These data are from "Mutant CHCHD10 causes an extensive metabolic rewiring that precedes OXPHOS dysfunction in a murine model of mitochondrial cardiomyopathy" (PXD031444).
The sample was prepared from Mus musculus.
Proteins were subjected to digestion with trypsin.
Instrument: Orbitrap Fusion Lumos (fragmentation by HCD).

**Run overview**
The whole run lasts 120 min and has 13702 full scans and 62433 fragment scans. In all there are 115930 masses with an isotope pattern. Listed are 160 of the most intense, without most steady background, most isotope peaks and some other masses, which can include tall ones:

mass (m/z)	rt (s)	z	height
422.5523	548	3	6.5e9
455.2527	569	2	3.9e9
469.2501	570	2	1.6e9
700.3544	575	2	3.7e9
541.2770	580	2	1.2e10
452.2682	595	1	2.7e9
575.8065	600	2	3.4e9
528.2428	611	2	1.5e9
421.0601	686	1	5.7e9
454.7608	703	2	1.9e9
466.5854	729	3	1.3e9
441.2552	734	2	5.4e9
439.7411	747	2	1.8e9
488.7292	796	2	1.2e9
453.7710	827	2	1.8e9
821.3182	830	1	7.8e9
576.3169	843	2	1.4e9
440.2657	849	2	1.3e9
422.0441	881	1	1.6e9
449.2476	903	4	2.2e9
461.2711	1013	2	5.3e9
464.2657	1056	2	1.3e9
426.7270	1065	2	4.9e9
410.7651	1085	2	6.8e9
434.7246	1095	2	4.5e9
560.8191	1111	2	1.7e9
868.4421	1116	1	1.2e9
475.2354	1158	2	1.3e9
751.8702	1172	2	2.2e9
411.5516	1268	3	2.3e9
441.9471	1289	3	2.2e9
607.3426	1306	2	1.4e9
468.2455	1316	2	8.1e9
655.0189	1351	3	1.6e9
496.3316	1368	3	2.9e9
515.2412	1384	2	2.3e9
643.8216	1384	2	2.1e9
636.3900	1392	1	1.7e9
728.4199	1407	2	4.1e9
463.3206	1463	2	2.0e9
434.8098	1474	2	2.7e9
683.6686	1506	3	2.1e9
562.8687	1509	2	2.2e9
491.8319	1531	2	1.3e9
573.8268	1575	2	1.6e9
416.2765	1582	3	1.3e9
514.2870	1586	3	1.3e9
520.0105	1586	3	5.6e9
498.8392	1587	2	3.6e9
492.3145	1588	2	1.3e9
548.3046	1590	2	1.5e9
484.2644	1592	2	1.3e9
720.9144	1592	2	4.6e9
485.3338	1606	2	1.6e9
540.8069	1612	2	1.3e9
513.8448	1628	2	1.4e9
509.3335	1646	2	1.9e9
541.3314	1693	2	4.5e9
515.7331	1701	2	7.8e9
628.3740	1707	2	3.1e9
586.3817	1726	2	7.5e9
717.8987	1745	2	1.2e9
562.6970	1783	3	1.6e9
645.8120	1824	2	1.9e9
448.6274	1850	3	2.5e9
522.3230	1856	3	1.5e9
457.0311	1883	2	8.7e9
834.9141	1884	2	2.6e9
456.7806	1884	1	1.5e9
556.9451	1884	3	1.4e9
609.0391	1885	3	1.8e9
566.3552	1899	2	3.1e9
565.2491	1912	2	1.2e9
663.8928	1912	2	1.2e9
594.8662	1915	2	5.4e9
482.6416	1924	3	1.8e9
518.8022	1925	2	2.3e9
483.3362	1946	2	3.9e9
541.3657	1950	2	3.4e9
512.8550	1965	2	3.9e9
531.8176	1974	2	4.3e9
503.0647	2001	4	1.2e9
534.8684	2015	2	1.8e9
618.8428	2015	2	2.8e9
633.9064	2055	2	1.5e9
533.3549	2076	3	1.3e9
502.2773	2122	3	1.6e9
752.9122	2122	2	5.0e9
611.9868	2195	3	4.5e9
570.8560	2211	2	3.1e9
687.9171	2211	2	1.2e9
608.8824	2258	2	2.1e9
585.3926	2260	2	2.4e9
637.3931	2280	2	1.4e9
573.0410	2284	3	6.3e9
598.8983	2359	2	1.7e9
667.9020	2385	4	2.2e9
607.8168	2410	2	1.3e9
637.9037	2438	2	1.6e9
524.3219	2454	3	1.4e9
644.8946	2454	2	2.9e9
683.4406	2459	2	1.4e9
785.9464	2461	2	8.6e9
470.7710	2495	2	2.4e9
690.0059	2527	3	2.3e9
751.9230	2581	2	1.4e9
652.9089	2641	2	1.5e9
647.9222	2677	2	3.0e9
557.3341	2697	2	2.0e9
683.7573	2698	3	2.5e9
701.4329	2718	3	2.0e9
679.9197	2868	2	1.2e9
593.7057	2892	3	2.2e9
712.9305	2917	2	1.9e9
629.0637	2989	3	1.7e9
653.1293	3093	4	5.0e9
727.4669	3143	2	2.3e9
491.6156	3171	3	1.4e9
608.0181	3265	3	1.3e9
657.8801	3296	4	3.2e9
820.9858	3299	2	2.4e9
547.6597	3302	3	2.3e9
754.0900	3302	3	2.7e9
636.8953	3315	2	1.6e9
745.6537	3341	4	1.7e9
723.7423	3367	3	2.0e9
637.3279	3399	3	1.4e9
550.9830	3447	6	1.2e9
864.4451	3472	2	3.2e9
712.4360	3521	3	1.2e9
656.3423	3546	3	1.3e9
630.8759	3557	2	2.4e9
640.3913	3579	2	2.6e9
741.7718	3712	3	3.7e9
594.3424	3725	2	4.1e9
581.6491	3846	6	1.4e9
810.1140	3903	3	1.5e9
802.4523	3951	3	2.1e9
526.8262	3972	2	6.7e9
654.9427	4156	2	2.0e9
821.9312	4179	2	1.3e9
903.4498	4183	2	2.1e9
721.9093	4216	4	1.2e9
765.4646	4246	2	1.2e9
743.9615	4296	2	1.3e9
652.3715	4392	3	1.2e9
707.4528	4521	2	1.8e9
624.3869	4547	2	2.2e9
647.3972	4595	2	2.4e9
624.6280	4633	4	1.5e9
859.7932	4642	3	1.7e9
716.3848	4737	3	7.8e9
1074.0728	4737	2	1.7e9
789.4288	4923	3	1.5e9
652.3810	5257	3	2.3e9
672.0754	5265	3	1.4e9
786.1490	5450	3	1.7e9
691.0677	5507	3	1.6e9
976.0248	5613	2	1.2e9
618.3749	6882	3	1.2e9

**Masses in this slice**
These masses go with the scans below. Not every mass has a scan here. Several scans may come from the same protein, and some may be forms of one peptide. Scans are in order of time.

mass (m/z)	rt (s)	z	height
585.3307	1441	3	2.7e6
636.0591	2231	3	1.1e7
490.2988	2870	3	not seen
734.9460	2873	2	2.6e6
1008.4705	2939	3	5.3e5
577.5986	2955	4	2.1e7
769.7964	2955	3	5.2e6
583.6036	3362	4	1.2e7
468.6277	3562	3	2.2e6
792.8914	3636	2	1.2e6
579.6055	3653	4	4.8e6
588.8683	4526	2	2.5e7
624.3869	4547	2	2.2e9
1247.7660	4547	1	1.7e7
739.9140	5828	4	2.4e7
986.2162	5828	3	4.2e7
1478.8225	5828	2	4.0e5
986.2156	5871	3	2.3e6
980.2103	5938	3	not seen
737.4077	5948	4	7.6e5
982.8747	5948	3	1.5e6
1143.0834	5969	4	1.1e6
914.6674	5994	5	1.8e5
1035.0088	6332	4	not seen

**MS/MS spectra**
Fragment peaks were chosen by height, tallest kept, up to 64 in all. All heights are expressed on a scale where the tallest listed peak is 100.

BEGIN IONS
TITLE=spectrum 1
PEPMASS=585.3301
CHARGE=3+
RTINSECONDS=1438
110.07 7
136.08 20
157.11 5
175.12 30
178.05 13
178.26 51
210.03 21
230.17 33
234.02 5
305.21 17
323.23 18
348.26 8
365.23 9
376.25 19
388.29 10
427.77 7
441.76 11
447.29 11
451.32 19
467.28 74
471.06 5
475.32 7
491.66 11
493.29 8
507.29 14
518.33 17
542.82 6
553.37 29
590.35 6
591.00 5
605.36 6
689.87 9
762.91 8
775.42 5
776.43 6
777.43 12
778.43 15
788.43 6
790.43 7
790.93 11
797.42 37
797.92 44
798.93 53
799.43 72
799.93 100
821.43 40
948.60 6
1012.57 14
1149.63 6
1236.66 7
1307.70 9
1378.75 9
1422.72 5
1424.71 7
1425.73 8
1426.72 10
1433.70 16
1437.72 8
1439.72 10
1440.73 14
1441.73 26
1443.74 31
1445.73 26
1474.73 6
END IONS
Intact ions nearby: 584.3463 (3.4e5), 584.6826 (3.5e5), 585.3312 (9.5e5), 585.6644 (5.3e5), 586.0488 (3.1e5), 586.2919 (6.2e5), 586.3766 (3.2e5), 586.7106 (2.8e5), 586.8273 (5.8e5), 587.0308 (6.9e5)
Labelled peaks: 175.12 = y1+ +R | 467.28 = y4++ +YYK(tmtpro) | 1149.63 = y6+ +TD | 1236.66 = y7+ +S | 1307.70 = y8+ +A | 689.87 = y9++ +A | 376.25 = b1+ +(tmtpro)-A | 447.29 = b2+ +A | 518.33 = b3+ +A | 605.36 = b4+ +S | 821.43 = b6+ +TD | 790.43 = b9++ +YYK(tmtpro) | 157.11 = y1-H2O+ | 348.26 = a1+ | 136.08 = imm Y | 305.21 = tag ion | 790.93 = b9++ M+1
Best hit: (tmtpro)-AAASTDYYK(tmtpro)R (99%)

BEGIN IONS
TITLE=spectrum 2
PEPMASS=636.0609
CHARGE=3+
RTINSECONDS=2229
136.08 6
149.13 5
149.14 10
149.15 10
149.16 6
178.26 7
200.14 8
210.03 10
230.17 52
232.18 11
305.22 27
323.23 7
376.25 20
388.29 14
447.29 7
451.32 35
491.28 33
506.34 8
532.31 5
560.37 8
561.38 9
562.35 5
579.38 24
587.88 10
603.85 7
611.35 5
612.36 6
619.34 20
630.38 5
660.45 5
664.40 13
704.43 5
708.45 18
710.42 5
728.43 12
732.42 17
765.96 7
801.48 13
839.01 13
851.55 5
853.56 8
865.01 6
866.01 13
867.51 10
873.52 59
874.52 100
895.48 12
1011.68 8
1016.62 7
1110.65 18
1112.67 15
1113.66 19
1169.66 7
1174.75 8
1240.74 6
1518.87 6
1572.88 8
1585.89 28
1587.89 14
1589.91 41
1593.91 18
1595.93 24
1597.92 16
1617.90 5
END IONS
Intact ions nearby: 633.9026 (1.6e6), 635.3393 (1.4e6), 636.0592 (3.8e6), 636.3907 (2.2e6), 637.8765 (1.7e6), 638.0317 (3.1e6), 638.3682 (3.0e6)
Labelled peaks: 451.32 = y1+ +K(tmtpro) | 579.38 = y2+ +Q | 1011.68 = y3+ +K(tmtpro) | 506.34 = y3++ | 1174.75 = y4+ +Y | 587.88 = y4++ | 708.45 = y6++ +QL | 765.96 = y7++ +D | 376.25 = b1+ +(tmtpro)-A | 491.28 = b2+ +D | 619.34 = b3+ +Q | 732.42 = b4+ +L | 895.48 = b5+ +Y | 664.40 = b6++ +K(tmtpro) | 728.43 = b7++ +Q | 562.35 = y2-NH3+ | 704.43 = a4+ | 630.38 = p-NH3+++ | 136.08 = imm Y | 305.22 = tag ion
Best hit: (tmtpro)-ADQLYK(tmtpro)QK(tmtpro) (99%)

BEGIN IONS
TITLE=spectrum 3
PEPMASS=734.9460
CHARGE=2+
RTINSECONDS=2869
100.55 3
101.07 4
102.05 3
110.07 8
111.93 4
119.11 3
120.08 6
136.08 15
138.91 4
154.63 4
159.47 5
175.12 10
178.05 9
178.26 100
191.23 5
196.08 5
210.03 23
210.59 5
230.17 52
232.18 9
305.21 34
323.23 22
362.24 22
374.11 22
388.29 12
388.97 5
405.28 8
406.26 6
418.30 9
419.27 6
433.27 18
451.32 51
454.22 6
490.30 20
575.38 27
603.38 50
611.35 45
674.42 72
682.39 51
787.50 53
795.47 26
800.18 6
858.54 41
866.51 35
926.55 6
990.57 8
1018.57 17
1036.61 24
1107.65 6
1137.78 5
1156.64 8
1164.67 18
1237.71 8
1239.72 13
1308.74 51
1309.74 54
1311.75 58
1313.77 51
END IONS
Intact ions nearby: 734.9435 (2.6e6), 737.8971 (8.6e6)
Labelled peaks: 451.32 = y1+ +K(tmtpro) | 611.35 = y2+ +C(cam) | 682.39 = y3+ +A | 795.47 = y4+ +L | 866.51 = y5+ +A | 1036.61 = y7+ +GI | 1107.65 = y8+ +A | 362.24 = b1+ +(tmtpro)-G | 433.27 = b2+ +A | 490.30 = b3+ +G | 603.38 = b4+ +I | 674.42 = b5+ +A | 787.50 = b6+ +L | 858.54 = b7+ +A | 1018.57 = b8+ +C(cam) | 405.28 = a2+ | 575.38 = a4+ | 990.57 = a8+ | 305.21 = tag ion
Best hit: (tmtpro)-GAGIALAC(cam)K(tmtpro) (99%)

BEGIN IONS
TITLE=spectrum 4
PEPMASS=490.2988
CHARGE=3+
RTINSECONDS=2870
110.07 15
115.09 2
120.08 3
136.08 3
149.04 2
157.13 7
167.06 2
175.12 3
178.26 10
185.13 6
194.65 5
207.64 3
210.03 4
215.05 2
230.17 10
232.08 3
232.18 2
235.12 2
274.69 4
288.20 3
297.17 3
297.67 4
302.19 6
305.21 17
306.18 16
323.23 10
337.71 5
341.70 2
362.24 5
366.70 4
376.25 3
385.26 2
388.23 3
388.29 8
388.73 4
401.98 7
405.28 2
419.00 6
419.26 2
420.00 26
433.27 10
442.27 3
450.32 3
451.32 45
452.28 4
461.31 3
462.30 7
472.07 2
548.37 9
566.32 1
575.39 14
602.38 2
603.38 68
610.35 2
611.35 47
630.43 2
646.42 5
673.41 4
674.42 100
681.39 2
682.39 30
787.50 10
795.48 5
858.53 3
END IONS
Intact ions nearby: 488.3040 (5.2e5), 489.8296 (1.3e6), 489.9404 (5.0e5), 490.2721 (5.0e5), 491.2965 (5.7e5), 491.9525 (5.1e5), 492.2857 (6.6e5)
The same neutral mass as scan 3, at another charge and at about the same time. The peaks in common include that scan's b4+, b5+, b6+, b7+, y1+, y2+, y3+ and y4+.
Labelled peaks: 451.32 = y1+ +K(tmtpro) | 611.35 = y2+ +C(cam) | 306.18 = y2++ | 682.39 = y3+ +A | 341.70 = y3++ | 795.48 = y4+ +L | 362.24 = b1+ +(tmtpro)-G | 433.27 = b2+ +A | 603.38 = b4+ +GI | 674.42 = b5+ +A | 787.50 = b6+ +L | 858.53 = b7+ +A | 297.67 = y2-NH3++ | 405.28 = a2+ | 462.30 = a3+ | 575.39 = a4+ | 646.42 = a5+ | 157.13 = internal IA-CO | 185.13 = internal IA | 232.08 = internal AC(cam) | 305.21 = tag ion
Best hit: (tmtpro)-GAGIALAC(cam)K(tmtpro) (99%)

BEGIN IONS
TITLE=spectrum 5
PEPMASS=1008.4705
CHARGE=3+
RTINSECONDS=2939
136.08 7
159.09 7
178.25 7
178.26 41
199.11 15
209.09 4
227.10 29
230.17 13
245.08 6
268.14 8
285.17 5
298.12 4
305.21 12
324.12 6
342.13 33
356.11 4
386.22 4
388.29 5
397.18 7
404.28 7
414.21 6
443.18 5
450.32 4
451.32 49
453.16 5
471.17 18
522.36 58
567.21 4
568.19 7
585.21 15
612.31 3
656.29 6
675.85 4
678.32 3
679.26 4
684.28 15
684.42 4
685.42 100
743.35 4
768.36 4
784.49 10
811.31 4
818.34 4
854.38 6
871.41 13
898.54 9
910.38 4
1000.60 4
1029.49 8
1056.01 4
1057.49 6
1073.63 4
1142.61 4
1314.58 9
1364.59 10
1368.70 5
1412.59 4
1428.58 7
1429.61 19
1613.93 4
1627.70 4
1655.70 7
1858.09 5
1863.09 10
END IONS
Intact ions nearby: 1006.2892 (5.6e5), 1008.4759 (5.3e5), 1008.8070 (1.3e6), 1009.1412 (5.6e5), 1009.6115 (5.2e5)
Labelled peaks: 451.32 = y1+ +K(tmtpro) | 522.36 = y2+ +A | 685.42 = y3+ +Y | 784.49 = y4+ +V | 898.54 = y5+ +N | 1142.61 = y7+ +DE | 1368.70 = y9+ +PE | 285.17 = b2+ +QR | 414.21 = b3+ +E | 612.31 = b5+ +PT | 743.35 = b6+ +M | 871.41 = b7+ +Q | 1057.49 = b8+ +W | 1314.58 = b10+ +QE | 1429.61 = b11+ +D | 1655.70 = b13+ +PE | 675.85 = y9-H2O++ | 268.14 = b2-NH3+ | 397.18 = b3-NH3+ | 854.38 = b7-NH3+ | 1412.59 = b11-NH3+ | 386.22 = a3+ | 1029.49 = a8+ | 199.11 = internal PT | 209.09 = internal EP-H2O | 227.10 = internal EP | 245.08 = internal ED | 324.12 = internal EDP-H2O | 342.13 = internal EDP | 471.17 = internal EDPE | 585.21 = internal PEDEN | 684.28 = internal PEDENV | 136.08 = imm Y | 159.09 = imm W | 305.21 = tag ion
Best hit: QREPTMQWQEDPEPEDENVYAK(tmtpro) (99%)

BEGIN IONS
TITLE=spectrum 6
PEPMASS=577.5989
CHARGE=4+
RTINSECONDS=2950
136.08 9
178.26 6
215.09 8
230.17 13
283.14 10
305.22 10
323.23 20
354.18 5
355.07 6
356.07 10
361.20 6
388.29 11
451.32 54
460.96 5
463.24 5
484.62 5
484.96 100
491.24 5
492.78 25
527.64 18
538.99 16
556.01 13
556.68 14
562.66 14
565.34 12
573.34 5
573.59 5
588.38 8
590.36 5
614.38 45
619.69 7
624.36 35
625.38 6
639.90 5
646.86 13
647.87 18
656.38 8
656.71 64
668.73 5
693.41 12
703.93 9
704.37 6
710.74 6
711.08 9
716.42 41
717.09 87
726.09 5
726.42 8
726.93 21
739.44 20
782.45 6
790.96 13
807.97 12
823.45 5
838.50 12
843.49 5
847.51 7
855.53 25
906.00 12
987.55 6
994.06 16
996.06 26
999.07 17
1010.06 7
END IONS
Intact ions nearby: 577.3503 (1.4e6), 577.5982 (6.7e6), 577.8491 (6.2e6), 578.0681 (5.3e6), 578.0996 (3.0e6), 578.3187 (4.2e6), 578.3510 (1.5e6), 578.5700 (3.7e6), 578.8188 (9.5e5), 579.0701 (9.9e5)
Labelled peaks: 451.32 = y1+ +K(tmtpro) | 614.38 = y2+ +Y | 855.53 = y4+ +QL | 361.20 = b3++ +(tmtpro)-RME | 726.93 = b7++ | 484.96 = b7+++ | 790.96 = b8++ +Q | 527.64 = b8+++ | 847.51 = b9++ +L | 565.34 = b9+++ | 619.69 = b10+++ +Y | 838.50 = y4-NH3+ | 704.37 = b3-NH3+ | 625.38 = b5-NH3++ | 782.45 = b8-NH3++ | 693.41 = a3+ | 573.34 = p-NH3++++ | 136.08 = imm Y | 305.22 = tag ion | 573.59 = p-NH3++++ M+1
Best hit: (tmtpro)-RMELK(tmtpro)ADQLYK(tmtpro) (98%)

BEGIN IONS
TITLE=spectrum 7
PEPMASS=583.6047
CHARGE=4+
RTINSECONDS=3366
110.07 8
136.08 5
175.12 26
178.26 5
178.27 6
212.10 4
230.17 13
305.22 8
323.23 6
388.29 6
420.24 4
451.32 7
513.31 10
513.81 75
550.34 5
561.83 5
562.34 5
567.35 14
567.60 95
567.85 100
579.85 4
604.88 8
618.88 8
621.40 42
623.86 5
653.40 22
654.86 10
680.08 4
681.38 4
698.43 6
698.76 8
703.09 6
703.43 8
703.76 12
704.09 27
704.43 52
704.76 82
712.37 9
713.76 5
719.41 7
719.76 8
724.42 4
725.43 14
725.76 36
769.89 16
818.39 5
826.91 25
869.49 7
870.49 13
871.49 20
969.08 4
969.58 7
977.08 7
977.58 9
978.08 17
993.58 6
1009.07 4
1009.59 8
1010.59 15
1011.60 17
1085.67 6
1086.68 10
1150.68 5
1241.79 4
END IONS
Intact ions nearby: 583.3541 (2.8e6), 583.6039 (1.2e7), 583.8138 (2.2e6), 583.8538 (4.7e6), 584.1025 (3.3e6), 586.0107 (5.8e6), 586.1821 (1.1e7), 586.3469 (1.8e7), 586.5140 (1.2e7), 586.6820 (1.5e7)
Labelled peaks: 175.12 = y1+ +R | 653.40 = y8++ | 513.81 = b4++ | 562.34 = b5++ +P | 618.88 = b6++ +I | 719.76 = b11+++ | 1241.79 = y8-CH4SO+ | 621.40 = y8-CH4SO++ | 1009.59 = b4-NH3+ | 567.60 = p-CH4SO++++ | 305.22 = tag ion | 567.85 = p-CH4SO++++ M+1
Best hit: (tmtpro)-SK(tmtpro)SDPIM(ox)LLK(tmtpro)DR (90%)

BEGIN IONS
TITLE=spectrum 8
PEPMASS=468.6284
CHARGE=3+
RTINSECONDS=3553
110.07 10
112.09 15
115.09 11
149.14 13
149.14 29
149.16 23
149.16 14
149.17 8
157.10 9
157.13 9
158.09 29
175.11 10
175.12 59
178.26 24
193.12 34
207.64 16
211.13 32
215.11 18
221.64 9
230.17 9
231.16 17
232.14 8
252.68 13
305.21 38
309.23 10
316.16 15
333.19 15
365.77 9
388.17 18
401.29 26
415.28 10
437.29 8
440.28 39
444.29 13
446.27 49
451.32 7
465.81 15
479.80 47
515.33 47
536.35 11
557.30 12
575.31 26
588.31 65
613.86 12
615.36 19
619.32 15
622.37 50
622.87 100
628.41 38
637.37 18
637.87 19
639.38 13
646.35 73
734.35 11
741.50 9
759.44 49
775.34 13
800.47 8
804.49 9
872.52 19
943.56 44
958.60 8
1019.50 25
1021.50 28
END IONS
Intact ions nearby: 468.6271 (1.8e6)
Labelled peaks: 175.12 = y1+ +R | 232.14 = y2+ +G | 333.19 = y3+ +T | 446.27 = y4+ +L | 575.31 = y5+ +E | 646.35 = y6+ +A | 759.44 = y7+ +L | 872.52 = y8+ +I | 943.56 = y9+ +A | 231.16 = b1++ +(tmtpro)-R | 415.28 = b5++ | 958.60 = b6+ +E | 479.80 = b6++ | 536.35 = b7++ +L | 158.09 = y1-NH3+ | 215.11 = y2-NH3+ | 316.16 = y3-NH3+ | 557.30 = y5-H2O+ | 515.33 = b2-NH3+ | 628.41 = b3-NH3+ | 741.50 = b4-NH3+ | 112.09 = imm R-NH3 | 305.21 = tag ion
Best hit: (tmtpro)-RAILAELTGR (99%)

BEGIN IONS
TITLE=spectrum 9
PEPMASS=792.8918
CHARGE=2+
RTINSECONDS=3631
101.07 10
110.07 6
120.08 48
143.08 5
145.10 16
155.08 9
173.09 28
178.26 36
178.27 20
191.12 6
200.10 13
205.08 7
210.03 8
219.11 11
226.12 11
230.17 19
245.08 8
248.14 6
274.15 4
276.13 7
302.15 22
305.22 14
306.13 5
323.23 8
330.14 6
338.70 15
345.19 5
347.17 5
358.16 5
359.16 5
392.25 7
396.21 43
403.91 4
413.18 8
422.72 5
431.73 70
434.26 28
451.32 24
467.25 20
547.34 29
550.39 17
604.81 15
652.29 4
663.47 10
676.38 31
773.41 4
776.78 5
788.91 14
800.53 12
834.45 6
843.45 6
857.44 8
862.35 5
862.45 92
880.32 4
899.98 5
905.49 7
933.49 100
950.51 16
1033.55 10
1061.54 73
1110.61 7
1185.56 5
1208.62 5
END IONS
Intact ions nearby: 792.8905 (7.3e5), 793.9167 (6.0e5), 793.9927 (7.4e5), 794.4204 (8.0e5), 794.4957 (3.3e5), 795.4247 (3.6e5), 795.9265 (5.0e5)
Labelled peaks: 205.08 = y2+ +AD | 306.13 = y3+ +T | 434.26 = b1+ +(tmtpro)-E | 547.34 = b2+ +I | 676.38 = b3+ +E | 862.45 = b5+ +DA | 933.49 = b6+ +A | 1061.54 = b7+ +Q | 1208.62 = b8+ +F | 359.16 = y4-H2O+ | 773.41 = b4-H2O+ | 834.45 = a5+ | 905.49 = a6+ | 1033.55 = a7+ | 143.08 = internal AA | 145.10 = internal AT-CO | 155.08 = internal AT-H2O | 173.09 = internal AT | 191.12 = internal FA-CO | 200.10 = internal AQ | 219.11 = internal FA | 245.08 = internal ED | 248.14 = internal QF-CO | 276.13 = internal QF | 347.17 = internal AQF | 358.16 = internal IED | 101.07 = imm Q | 120.08 = imm F | 305.22 = tag ion
Best hit: (tmtpro)-EIEDAAQFATAD (99%)

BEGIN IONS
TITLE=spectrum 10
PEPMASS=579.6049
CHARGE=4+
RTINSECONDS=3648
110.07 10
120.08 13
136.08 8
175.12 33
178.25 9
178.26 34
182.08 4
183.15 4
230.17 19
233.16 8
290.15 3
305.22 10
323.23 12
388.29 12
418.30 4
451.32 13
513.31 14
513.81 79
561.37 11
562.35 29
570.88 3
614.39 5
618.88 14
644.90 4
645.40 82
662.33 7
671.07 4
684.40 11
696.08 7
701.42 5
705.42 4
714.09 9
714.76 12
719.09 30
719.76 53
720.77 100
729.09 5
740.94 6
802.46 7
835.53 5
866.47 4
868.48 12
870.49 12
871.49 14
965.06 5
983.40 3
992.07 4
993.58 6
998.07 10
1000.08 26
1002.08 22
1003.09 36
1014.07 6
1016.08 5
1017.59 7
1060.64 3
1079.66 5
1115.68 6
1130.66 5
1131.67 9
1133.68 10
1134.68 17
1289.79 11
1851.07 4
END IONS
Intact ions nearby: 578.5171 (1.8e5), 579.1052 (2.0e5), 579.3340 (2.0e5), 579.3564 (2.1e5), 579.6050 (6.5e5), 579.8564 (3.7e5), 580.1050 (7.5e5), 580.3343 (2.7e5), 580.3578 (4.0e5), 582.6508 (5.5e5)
Relative to scan 7, the neutral mass is about 16.00 Da lighter. Recurring here: scan 7's b4++, b6++ and y1+. Shifted by that mass, divided by the ion's charge: scan 7's y8++ to 645.40.
Labelled peaks: 175.12 = y1+ +R | 290.15 = y2+ +D | 835.53 = y4+ +LK(tmtpro) | 1079.66 = y6+ +ML | 1289.79 = y8+ +PI | 645.40 = y8++ | 513.81 = b4++ | 618.88 = b6++ +PI | 684.40 = b7++ +M | 740.94 = b8++ +L | 705.42 = y3-NH3+ | 305.22 = tag ion
Best hit: (tmtpro)-SK(tmtpro)SDPIMLLK(tmtpro)DR (99%)

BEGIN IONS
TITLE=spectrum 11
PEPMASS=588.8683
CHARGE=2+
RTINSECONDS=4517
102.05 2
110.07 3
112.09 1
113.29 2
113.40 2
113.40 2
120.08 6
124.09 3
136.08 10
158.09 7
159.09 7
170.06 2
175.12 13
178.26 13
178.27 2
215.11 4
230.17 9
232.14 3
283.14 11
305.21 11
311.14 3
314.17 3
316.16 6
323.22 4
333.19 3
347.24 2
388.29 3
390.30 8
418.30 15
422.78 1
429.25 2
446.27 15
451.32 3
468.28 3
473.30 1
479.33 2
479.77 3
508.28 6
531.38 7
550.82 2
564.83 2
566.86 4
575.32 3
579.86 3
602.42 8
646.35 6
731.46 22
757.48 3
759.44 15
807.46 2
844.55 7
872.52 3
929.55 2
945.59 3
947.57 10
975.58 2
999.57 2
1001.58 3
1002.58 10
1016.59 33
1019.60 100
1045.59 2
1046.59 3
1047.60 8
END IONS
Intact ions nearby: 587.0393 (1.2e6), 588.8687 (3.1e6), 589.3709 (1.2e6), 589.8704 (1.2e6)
Compared with scan 8, this peptide measures about 227.14 Da lighter. Recurring here: that scan's y1+, y2+, y3+, y4+, y5+, y6+ and y7+. Moved by the same mass: that scan's b6+ to 731.46 (b4+ here).
Labelled peaks: 175.12 = y1+ +R | 232.14 = y2+ +G | 333.19 = y3+ +T | 446.27 = y4+ +L | 575.32 = y5+ +E | 646.35 = y6+ +A | 759.44 = y7+ +L | 418.30 = b1+ +(tmtpro)-I | 531.38 = b2+ +L | 602.42 = b3+ +A | 731.46 = b4+ +E | 844.55 = b5+ +L | 158.09 = y1-NH3+ | 215.11 = y2-NH3+ | 316.16 = y3-NH3+ | 429.25 = y4-NH3+ | 390.30 = a1+ | 579.86 = p-H2O++ | 314.17 = internal LAE | 102.05 = imm E | 112.09 = imm R-NH3 | 305.21 = tag ion
Best hit: (tmtpro)-ILAELTGR (99%)

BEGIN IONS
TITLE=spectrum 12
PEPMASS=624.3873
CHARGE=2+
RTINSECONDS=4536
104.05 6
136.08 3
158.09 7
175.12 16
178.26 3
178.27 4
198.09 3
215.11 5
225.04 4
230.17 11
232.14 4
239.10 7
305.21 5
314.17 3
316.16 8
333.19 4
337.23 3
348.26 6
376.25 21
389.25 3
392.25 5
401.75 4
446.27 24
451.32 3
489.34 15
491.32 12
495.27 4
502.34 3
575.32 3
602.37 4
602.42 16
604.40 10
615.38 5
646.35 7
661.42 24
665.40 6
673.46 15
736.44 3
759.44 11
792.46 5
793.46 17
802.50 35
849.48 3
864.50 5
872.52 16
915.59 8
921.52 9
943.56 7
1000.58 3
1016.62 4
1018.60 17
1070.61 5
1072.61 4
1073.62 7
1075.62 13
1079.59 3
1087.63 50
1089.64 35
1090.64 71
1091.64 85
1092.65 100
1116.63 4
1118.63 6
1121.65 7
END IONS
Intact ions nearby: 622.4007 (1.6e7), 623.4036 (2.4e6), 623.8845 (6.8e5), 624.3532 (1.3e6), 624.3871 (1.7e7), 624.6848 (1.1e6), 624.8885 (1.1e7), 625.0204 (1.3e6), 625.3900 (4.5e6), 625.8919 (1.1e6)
Compared with scan 11, the neutral mass is about 71.04 Da heavier. The peaks in common include that scan's y1+, y2+, y3+, y4+, y5+, y6+ and y7+. Moved by the same mass: scan 11's b1+ to 489.34 (b2+ here), b2+ to 602.42 (b3+ here), b3+ to 673.46 (b4+ here), b4+ to 802.50 (b5+ here), b5+ to 915.59 (b6+ here).
Labelled peaks: 175.12 = y1+ +R | 232.14 = y2+ +G | 333.19 = y3+ +T | 446.27 = y4+ +L | 575.32 = y5+ +E | 646.35 = y6+ +A | 759.44 = y7+ +L | 872.52 = y8+ +I | 376.25 = b1+ +(tmtpro)-A | 489.34 = b2+ +I | 602.42 = b3+ +L | 673.46 = b4+ +A | 802.50 = b5+ +E | 915.59 = b6+ +L | 158.09 = y1-NH3+ | 215.11 = y2-NH3+ | 316.16 = y3-NH3+ | 348.26 = a1+ | 615.38 = p-H2O++ | 314.17 = internal LAE | 305.21 = tag ion
Best hit: (tmtpro)-AILAELTGR (99%)

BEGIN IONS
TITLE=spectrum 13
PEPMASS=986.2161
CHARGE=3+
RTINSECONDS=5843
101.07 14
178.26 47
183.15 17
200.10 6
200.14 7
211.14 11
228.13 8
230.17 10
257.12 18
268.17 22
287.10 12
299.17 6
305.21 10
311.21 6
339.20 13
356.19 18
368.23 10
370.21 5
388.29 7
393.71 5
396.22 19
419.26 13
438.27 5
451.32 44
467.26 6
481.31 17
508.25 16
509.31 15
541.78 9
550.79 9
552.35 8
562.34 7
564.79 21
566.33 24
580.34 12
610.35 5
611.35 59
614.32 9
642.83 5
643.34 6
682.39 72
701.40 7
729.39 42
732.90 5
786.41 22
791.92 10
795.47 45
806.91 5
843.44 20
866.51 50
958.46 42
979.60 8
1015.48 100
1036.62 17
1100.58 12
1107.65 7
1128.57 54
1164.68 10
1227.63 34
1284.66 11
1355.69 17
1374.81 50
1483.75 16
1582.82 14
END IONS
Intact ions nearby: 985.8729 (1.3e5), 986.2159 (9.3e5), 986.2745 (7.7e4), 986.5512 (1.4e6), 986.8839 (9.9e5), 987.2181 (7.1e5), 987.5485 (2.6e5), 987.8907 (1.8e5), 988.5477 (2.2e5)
Compared with scan 3, the neutral mass is about 1487.75 Da heavier. Shared peaks include scan 3's y1+, y2+, y3+, y4+, y5+, y7+ and y8+.
Labelled peaks: 451.32 = y1+ +K(tmtpro) | 611.35 = y2+ +C(cam) | 682.39 = y3+ +A | 795.47 = y4+ +L | 866.51 = y5+ +A | 979.60 = y6+ +I | 1036.62 = y7+ +G | 1107.65 = y8+ +A | 1164.68 = y9+ +G | 1374.81 = y11+ +PL | 419.26 = b1+ +(tmtpro)-N | 566.33 = b2+ +F | 729.39 = b3+ +Y | 786.41 = b4+ +G | 843.44 = b5+ +G | 958.46 = b6+ +N(deam) | 1015.48 = b7+ +G | 1128.57 = b8+ +I | 1227.63 = b9+ +V | 1284.66 = b10+ +G | 1355.69 = b11+ +A | 1483.75 = b12+ +Q | 1582.82 = b13+ +V | 701.40 = a3+ | 1100.58 = a8+ | 183.15 = internal PL-CO | 200.10 = internal AQ | 200.14 = internal QV-CO | 211.14 = internal PL | 228.13 = internal QV | 257.12 = internal GAQ | 268.17 = internal PLG | 287.10 = internal GGN(deam)G | 299.17 = internal AQV | 339.20 = internal PLGA | 356.19 = internal VGAQ | 396.22 = internal AQVP | 438.27 = internal QVPL | 509.31 = internal PLGAGI | 101.07 = imm Q | 305.21 = tag ion
Best hit: (tmtpro)-NFYGGN(deam)GIVGAQVPLGAGIALAC(cam)K(tmtpro) (99%)

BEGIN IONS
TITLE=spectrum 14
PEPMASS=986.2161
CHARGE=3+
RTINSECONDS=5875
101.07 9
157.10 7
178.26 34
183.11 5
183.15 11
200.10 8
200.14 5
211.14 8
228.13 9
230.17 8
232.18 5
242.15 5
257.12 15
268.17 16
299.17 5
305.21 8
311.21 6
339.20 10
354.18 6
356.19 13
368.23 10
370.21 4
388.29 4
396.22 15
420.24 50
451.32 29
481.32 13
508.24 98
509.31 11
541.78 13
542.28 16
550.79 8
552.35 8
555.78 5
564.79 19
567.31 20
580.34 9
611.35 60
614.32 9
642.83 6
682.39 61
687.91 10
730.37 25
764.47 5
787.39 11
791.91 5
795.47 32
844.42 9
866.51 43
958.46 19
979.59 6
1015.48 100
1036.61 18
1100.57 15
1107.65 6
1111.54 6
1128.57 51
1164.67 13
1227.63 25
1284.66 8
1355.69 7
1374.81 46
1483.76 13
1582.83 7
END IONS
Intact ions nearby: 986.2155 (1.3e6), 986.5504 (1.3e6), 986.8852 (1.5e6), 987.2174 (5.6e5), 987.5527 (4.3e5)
Same precursor as scan 13. A modification may sit on another residue here, which would move the fragments between the two sites. Recurring here: that scan's y3+, y4+, y5+, y6+, y7+, y8+, y9+ and y11+.
Labelled peaks: 451.32 = y1+ +K(tmtpro) | 611.35 = y2+ +C(cam) | 682.39 = y3+ +A | 795.47 = y4+ +L | 866.51 = y5+ +A | 979.59 = y6+ +I | 1036.61 = y7+ +G | 1107.65 = y8+ +A | 1164.67 = y9+ +G | 1374.81 = y11+ +PL | 687.91 = y11++ | 420.24 = b1+ +(tmtpro)-N(deam) | 567.31 = b2+ +F | 730.37 = b3+ +Y | 787.39 = b4+ +G | 844.42 = b5+ +G | 958.46 = b6+ +N | 1015.48 = b7+ +G | 1128.57 = b8+ +I | 1227.63 = b9+ +V | 1284.66 = b10+ +G | 1355.69 = b11+ +A | 1483.76 = b12+ +Q | 1582.83 = b13+ +V | 1111.54 = b8-NH3+ | 1100.57 = a8+ | 157.10 = internal VG | 183.15 = internal PL-CO | 200.10 = internal AQ | 200.14 = internal QV-CO | 211.14 = internal PL | 228.13 = internal QV | 242.15 = internal LGA | 257.12 = internal GAQ | 268.17 = internal PLG | 299.17 = internal AQV | 339.20 = internal PLGA | 356.19 = internal VGAQ | 396.22 = internal AQVP | 509.31 = internal PLGAGI | 101.07 = imm Q | 305.21 = tag ion
Best hit: (tmtpro)-N(deam)FYGGNGIVGAQVPLGAGIALAC(cam)K(tmtpro) (99%)

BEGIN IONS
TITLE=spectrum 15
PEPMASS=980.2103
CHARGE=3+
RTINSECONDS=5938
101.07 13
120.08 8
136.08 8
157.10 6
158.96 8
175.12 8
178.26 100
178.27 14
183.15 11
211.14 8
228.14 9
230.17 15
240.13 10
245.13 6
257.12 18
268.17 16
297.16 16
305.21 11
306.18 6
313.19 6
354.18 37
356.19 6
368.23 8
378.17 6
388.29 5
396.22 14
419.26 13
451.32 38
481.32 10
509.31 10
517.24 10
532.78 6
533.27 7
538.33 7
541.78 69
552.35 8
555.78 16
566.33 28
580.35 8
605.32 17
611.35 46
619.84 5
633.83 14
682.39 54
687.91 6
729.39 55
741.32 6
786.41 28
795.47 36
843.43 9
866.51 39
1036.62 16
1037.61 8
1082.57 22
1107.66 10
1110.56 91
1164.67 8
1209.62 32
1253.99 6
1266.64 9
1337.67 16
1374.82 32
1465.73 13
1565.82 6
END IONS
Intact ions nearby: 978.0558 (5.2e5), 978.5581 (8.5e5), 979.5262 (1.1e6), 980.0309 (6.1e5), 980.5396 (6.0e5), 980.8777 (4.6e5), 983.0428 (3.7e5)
Against scan 13, the neutral mass is about 18.02 Da lighter. The peaks in common include scan 13's y2+, y3+, y4+, y5+, y7+, y8+, y9+ and y11+. Moved by the same mass: scan 13's b8+ to 1110.56, b9+ to 1209.62, b10+ to 1266.64, b11+ to 1337.67, b12+ to 1465.73.
Labelled peaks: 451.32 = y1+ +K(tmtpro) | 611.35 = y2+ +C(cam) | 306.18 = y2++ | 682.39 = y3+ +A | 795.47 = y4+ +L | 866.51 = y5+ +A | 1036.62 = y7+ +GI | 1107.66 = y8+ +A | 1164.67 = y9+ +G | 1374.82 = y11+ +PL | 687.91 = y11++ | 419.26 = b1+ +(tmtpro)-N | 566.33 = b2+ +F | 729.39 = b3+ +Y | 786.41 = b4+ +G | 843.43 = b5+ +G | 1110.56 = b8+ +N(-nh3)GI | 1209.62 = b9+ +V | 1266.64 = b10+ +G | 1337.67 = b11+ +A | 1465.73 = b12+ +Q | 538.33 = a2+ | 1082.57 = a8+ | 157.10 = internal VG | 183.15 = internal PL-CO | 211.14 = internal PL | 228.14 = internal QV | 257.12 = internal GAQ | 268.17 = internal PLG | 313.19 = internal AGIA | 356.19 = internal VGAQ | 396.22 = internal AQVP | 509.31 = internal PLGAGI | 101.07 = imm Q | 120.08 = imm F | 136.08 = imm Y | 305.21 = tag ion
Best hit: (tmtpro)-NFYGGN(-nh3)GIVGAQVPLGAGIALAC(cam)K(tmtpro) (70%) / other (30%)

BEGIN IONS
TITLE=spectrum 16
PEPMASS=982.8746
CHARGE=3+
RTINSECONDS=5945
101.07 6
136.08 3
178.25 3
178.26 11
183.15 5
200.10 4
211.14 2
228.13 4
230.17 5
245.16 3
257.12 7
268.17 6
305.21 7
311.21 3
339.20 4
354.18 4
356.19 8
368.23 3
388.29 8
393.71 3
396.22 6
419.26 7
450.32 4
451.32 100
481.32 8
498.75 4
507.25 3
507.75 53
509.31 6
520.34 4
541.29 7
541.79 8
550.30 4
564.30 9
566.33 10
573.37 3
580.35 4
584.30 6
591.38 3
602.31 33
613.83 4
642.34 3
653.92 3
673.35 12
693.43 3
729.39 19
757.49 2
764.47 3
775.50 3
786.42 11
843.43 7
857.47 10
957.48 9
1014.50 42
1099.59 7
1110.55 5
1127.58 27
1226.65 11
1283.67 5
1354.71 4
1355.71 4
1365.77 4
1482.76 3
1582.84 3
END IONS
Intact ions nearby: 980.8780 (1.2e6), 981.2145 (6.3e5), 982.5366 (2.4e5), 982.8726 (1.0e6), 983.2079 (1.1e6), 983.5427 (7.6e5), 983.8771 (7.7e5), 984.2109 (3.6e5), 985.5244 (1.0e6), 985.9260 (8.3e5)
Against scan 13, the neutral mass is about 10.02 Da lighter. Recurring here: scan 13's b1+, b2+, b3+, b5+ and y1+.
Labelled peaks: 451.32 = y1+ +K(tmtpro) | 602.31 = y2+ +C(triox) | 673.35 = y3+ +A | 857.47 = y5+ +AL | 1365.77 = y11+ | 419.26 = b1+ +(tmtpro)-N | 566.33 = b2+ +F | 729.39 = b3+ +Y | 843.43 = b5+ +GG | 957.48 = b6+ +N | 1014.50 = b7+ +G | 1127.58 = b8+ +I | 1226.65 = b9+ +V | 1283.67 = b10+ +G | 1354.71 = b11+ +A | 1482.76 = b12+ +Q | 584.30 = y2-H2O+ | 1110.55 = b8-NH3+ | 1099.59 = a8+ | 183.15 = internal PL-CO | 200.10 = internal AQ | 211.14 = internal PL | 228.13 = internal QV | 257.12 = internal GAQ | 268.17 = internal PLG | 339.20 = internal PLGA | 356.19 = internal VGAQ | 396.22 = internal AQVP | 509.31 = internal PLGAGI | 101.07 = imm Q | 136.08 = imm Y | 305.21 = tag ion | 1355.71 = b11+ M+1
Best hit: (tmtpro)-NFYGGNGIVGAQVPLGAGIALAC(triox)K(tmtpro) (90%)

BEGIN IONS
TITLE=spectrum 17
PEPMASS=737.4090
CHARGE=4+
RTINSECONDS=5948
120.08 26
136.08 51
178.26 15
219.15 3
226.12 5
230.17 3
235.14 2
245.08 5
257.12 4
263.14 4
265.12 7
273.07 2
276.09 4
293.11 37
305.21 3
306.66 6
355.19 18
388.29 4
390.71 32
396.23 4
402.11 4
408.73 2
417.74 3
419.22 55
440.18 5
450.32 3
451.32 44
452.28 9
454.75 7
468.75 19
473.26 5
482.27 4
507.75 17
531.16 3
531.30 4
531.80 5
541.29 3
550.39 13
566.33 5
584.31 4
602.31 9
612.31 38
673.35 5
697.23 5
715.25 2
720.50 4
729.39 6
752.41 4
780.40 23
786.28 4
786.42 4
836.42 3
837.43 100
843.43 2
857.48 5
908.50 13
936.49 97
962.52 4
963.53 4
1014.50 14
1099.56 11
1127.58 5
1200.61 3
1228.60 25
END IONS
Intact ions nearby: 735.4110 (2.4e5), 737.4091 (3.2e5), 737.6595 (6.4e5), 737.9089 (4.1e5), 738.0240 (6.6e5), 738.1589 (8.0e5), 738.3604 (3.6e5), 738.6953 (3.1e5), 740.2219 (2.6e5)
Labelled peaks: 451.32 = y1+ +K(tmtpro) | 602.31 = y2+ +C(triox) | 673.35 = y3+ +A | 857.48 = y5+ +AL | 566.33 = b2+ +(tmtpro)-NF | 729.39 = b3+ +Y | 786.42 = b4+ +G | 843.43 = b5+ +G | 1014.50 = b7+ +NG | 1127.58 = b8+ +I | 257.12 = internal GAQ | 396.23 = internal AQVP | 120.08 = imm F | 136.08 = imm Y | 305.21 = tag ion
Best hit: (tmtpro)-NFYGGNGIVGAQVPLGAGIALAC(triox)K(tmtpro) (40%) / other (60%)

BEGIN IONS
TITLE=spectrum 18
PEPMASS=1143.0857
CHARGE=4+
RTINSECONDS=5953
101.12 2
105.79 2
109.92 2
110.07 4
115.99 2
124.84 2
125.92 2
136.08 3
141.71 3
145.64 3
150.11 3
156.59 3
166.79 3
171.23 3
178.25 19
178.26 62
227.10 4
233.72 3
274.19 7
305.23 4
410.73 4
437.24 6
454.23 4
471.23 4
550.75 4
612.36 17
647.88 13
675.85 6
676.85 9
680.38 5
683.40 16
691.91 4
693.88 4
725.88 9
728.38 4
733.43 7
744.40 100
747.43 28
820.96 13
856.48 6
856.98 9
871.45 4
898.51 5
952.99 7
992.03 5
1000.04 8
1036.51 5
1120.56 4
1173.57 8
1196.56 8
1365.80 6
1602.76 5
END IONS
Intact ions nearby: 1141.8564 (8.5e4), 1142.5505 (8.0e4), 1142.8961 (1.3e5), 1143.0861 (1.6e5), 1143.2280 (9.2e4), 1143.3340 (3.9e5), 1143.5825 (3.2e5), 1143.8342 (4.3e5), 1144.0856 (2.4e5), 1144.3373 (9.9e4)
Labelled peaks: 274.19 = y2+ +VR | 744.40 = y6+ | 1196.56 = y10+ | 1602.76 = y28++ | 612.36 = b5++ | 647.88 = b6++ +A | 1365.80 = b7+ +A | 683.40 = b7++ | 747.43 = b8++ +Q | 820.96 = b9++ +F | 856.48 = b10++ +A | 1000.04 = b13++ +TAD | 227.10 = internal PE | 437.24 = internal EPPL | 110.07 = imm H | 136.08 = imm Y | 856.98 = b10++ M+1
Best hit: (tmtpro)-K(tmtpro)EIEDAAQFATADPEPPLEELGYHIYSSDPPFEVR (90%)

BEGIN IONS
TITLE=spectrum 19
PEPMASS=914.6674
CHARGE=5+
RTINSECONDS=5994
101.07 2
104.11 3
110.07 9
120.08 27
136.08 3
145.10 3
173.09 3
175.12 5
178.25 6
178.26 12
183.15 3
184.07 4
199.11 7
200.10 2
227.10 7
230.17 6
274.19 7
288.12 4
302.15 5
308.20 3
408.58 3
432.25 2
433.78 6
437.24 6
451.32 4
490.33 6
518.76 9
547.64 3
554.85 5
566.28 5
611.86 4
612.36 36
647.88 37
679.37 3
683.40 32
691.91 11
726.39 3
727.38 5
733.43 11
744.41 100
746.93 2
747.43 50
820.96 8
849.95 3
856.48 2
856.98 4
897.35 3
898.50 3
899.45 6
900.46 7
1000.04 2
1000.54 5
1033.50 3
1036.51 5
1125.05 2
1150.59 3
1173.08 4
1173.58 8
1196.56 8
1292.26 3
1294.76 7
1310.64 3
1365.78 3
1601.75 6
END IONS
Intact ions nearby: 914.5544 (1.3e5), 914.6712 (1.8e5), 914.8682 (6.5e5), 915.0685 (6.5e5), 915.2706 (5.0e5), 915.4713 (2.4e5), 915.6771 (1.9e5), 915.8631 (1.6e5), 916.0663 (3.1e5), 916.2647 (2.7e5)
Same neutral mass as scan 18, at another charge. The peaks in common include that scan's b7++, b8++, b9++, b10++, b13++, y2+, y6+ and y10+.
Labelled peaks: 175.12 = y1+ +R | 274.19 = y2+ +V | 744.41 = y6+ | 1033.50 = y9+ +SSD | 1196.56 = y10+ +Y | 1173.08 = y20++ | 433.78 = b2++ +(tmtpro)-K(tmtpro)E | 490.33 = b3++ +I | 554.85 = b4++ +E | 612.36 = b5++ +D | 1294.76 = b6+ +A | 647.88 = b6++ | 1365.78 = b7+ +A | 683.40 = b7++ | 747.43 = b8++ +Q | 820.96 = b9++ +F | 856.48 = b10++ +A | 1000.04 = b13++ +TAD | 726.39 = y6-H2O+ | 727.38 = y6-NH3+ | 145.10 = internal AT-CO | 173.09 = internal AT | 199.11 = internal PE-CO | 200.10 = internal AQ | 227.10 = internal PE | 288.12 = internal TAD | 308.20 = internal PPL | 437.24 = internal EPPL | 566.28 = internal PPLEE | 679.37 = internal PPLEEL | 101.07 = imm Q | 110.07 = imm H | 120.08 = imm F | 136.08 = imm Y | 856.98 = b10++ M+1 | 1000.54 = b13++ M+1 | 1173.58 = y20++ M+1
Best hit: (tmtpro)-K(tmtpro)EIEDAAQFATADPEPPLEELGYHIYSSDPPFEVR (90%)

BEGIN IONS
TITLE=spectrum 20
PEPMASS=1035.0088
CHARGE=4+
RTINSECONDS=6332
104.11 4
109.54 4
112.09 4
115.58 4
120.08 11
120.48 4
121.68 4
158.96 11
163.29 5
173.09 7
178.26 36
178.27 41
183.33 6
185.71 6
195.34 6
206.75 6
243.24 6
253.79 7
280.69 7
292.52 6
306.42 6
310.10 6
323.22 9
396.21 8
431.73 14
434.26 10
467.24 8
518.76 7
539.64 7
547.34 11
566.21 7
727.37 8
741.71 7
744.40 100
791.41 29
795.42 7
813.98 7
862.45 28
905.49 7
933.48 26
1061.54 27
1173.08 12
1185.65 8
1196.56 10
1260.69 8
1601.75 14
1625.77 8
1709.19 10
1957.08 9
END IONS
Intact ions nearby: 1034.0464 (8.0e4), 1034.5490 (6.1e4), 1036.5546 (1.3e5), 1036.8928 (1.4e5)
Compared with scan 19, this peptide measures about 432.29 Da lighter. The peaks in common include that scan's y6+, y10+ and y20++. Moved by the same mass: scan 19's b6+ to 862.45 (b5+ here), b7+ to 933.48 (b6+ here).
Labelled peaks: 744.40 = y6+ | 1196.56 = y10+ | 1173.08 = y20++ | 434.26 = b1+ +(tmtpro)-E | 547.34 = b2+ +I | 791.41 = b4+ +ED | 862.45 = b5+ +A | 933.48 = b6+ +A | 1061.54 = b7+ +Q | 727.37 = y6-NH3+ | 905.49 = a6+ | 173.09 = internal AT | 120.08 = imm F
Best hit: (tmtpro)-EIEDAAQFATADPEPPLEELGYHIYSSDPPFEVR (90%)

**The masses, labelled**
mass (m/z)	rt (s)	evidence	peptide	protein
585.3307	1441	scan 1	(tmtpro)-AAASTDYYK(tmtpro)R	Pdha1
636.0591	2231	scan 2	(tmtpro)-ADQLYK(tmtpro)QK(tmtpro)	Pdha1 (or a close relative)
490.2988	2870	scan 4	(tmtpro)-GAGIALAC(cam)K(tmtpro)	Pdha1
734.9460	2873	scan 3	(tmtpro)-GAGIALAC(cam)K(tmtpro)	Pdha1
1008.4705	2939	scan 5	QREPTMQWQEDPEPEDENVYAK(tmtpro)	Ndufb11
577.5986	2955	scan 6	(tmtpro)-RMELK(tmtpro)ADQLYK(tmtpro)	Pdha1 (or a close relative)
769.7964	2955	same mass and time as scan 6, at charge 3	(tmtpro)-RMELK(tmtpro)ADQLYK(tmtpro)	Pdha1 (or a close relative)
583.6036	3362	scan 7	(tmtpro)-SK(tmtpro)SDPIM(ox)LLK(tmtpro)DR	Pdha1
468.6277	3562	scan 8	(tmtpro)-RAILAELTGR	Pdha1
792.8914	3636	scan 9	(tmtpro)-EIEDAAQFATAD	Pdha1
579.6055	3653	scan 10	(tmtpro)-SK(tmtpro)SDPIMLLK(tmtpro)DR	Pdha1
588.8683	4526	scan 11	(tmtpro)-ILAELTGR	Pdha1 (or a close relative)
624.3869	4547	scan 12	(tmtpro)-AILAELTGR	Pdha1
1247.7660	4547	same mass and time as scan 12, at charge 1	(tmtpro)-AILAELTGR	Pdha1
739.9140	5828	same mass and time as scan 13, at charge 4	(tmtpro)-NFYGGN(deam)GIVGAQVPLGAGIALAC(cam)K(tmtpro)	Pdha1
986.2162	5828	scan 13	(tmtpro)-NFYGGN(deam)GIVGAQVPLGAGIALAC(cam)K(tmtpro)	Pdha1
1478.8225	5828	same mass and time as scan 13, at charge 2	(tmtpro)-NFYGGN(deam)GIVGAQVPLGAGIALAC(cam)K(tmtpro)	Pdha1
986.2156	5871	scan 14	(tmtpro)-N(deam)FYGGNGIVGAQVPLGAGIALAC(cam)K(tmtpro)	Pdha1
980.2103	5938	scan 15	(tmtpro)-NFYGGN(-nh3)GIVGAQVPLGAGIALAC(cam)K(tmtpro) (uncertain)	Pdha1, if the peptide is right
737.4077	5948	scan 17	(tmtpro)-NFYGGNGIVGAQVPLGAGIALAC(triox)K(tmtpro) (only a guess)	Pdha1, if the peptide is right
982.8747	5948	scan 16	(tmtpro)-NFYGGNGIVGAQVPLGAGIALAC(triox)K(tmtpro)	Pdha1
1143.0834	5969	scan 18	(tmtpro)-K(tmtpro)EIEDAAQFATADPEPPLEELGYHIYSSDPPFEVR	Pdha1
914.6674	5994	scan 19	(tmtpro)-K(tmtpro)EIEDAAQFATADPEPPLEELGYHIYSSDPPFEVR	Pdha1
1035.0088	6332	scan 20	(tmtpro)-EIEDAAQFATADPEPPLEELGYHIYSSDPPFEVR	Pdha1

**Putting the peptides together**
- Scans 1, 2, 3, 4, 6, 7, 8, 9, 10, 11, 12, 13, 14, 16, 18, 19 and 20: 12 peptides of Pyruvate dehydrogenase E1 component subunit alpha, somatic form, mitochondrial (Pdha1, P35486). These scans cover residues 73-85, 132-141, 159-182, 236-245, 312-323 and 344-378 of its 390 residues. 3 of the peptides could also come from a close relative. Scans 15 and 17 may belong here too.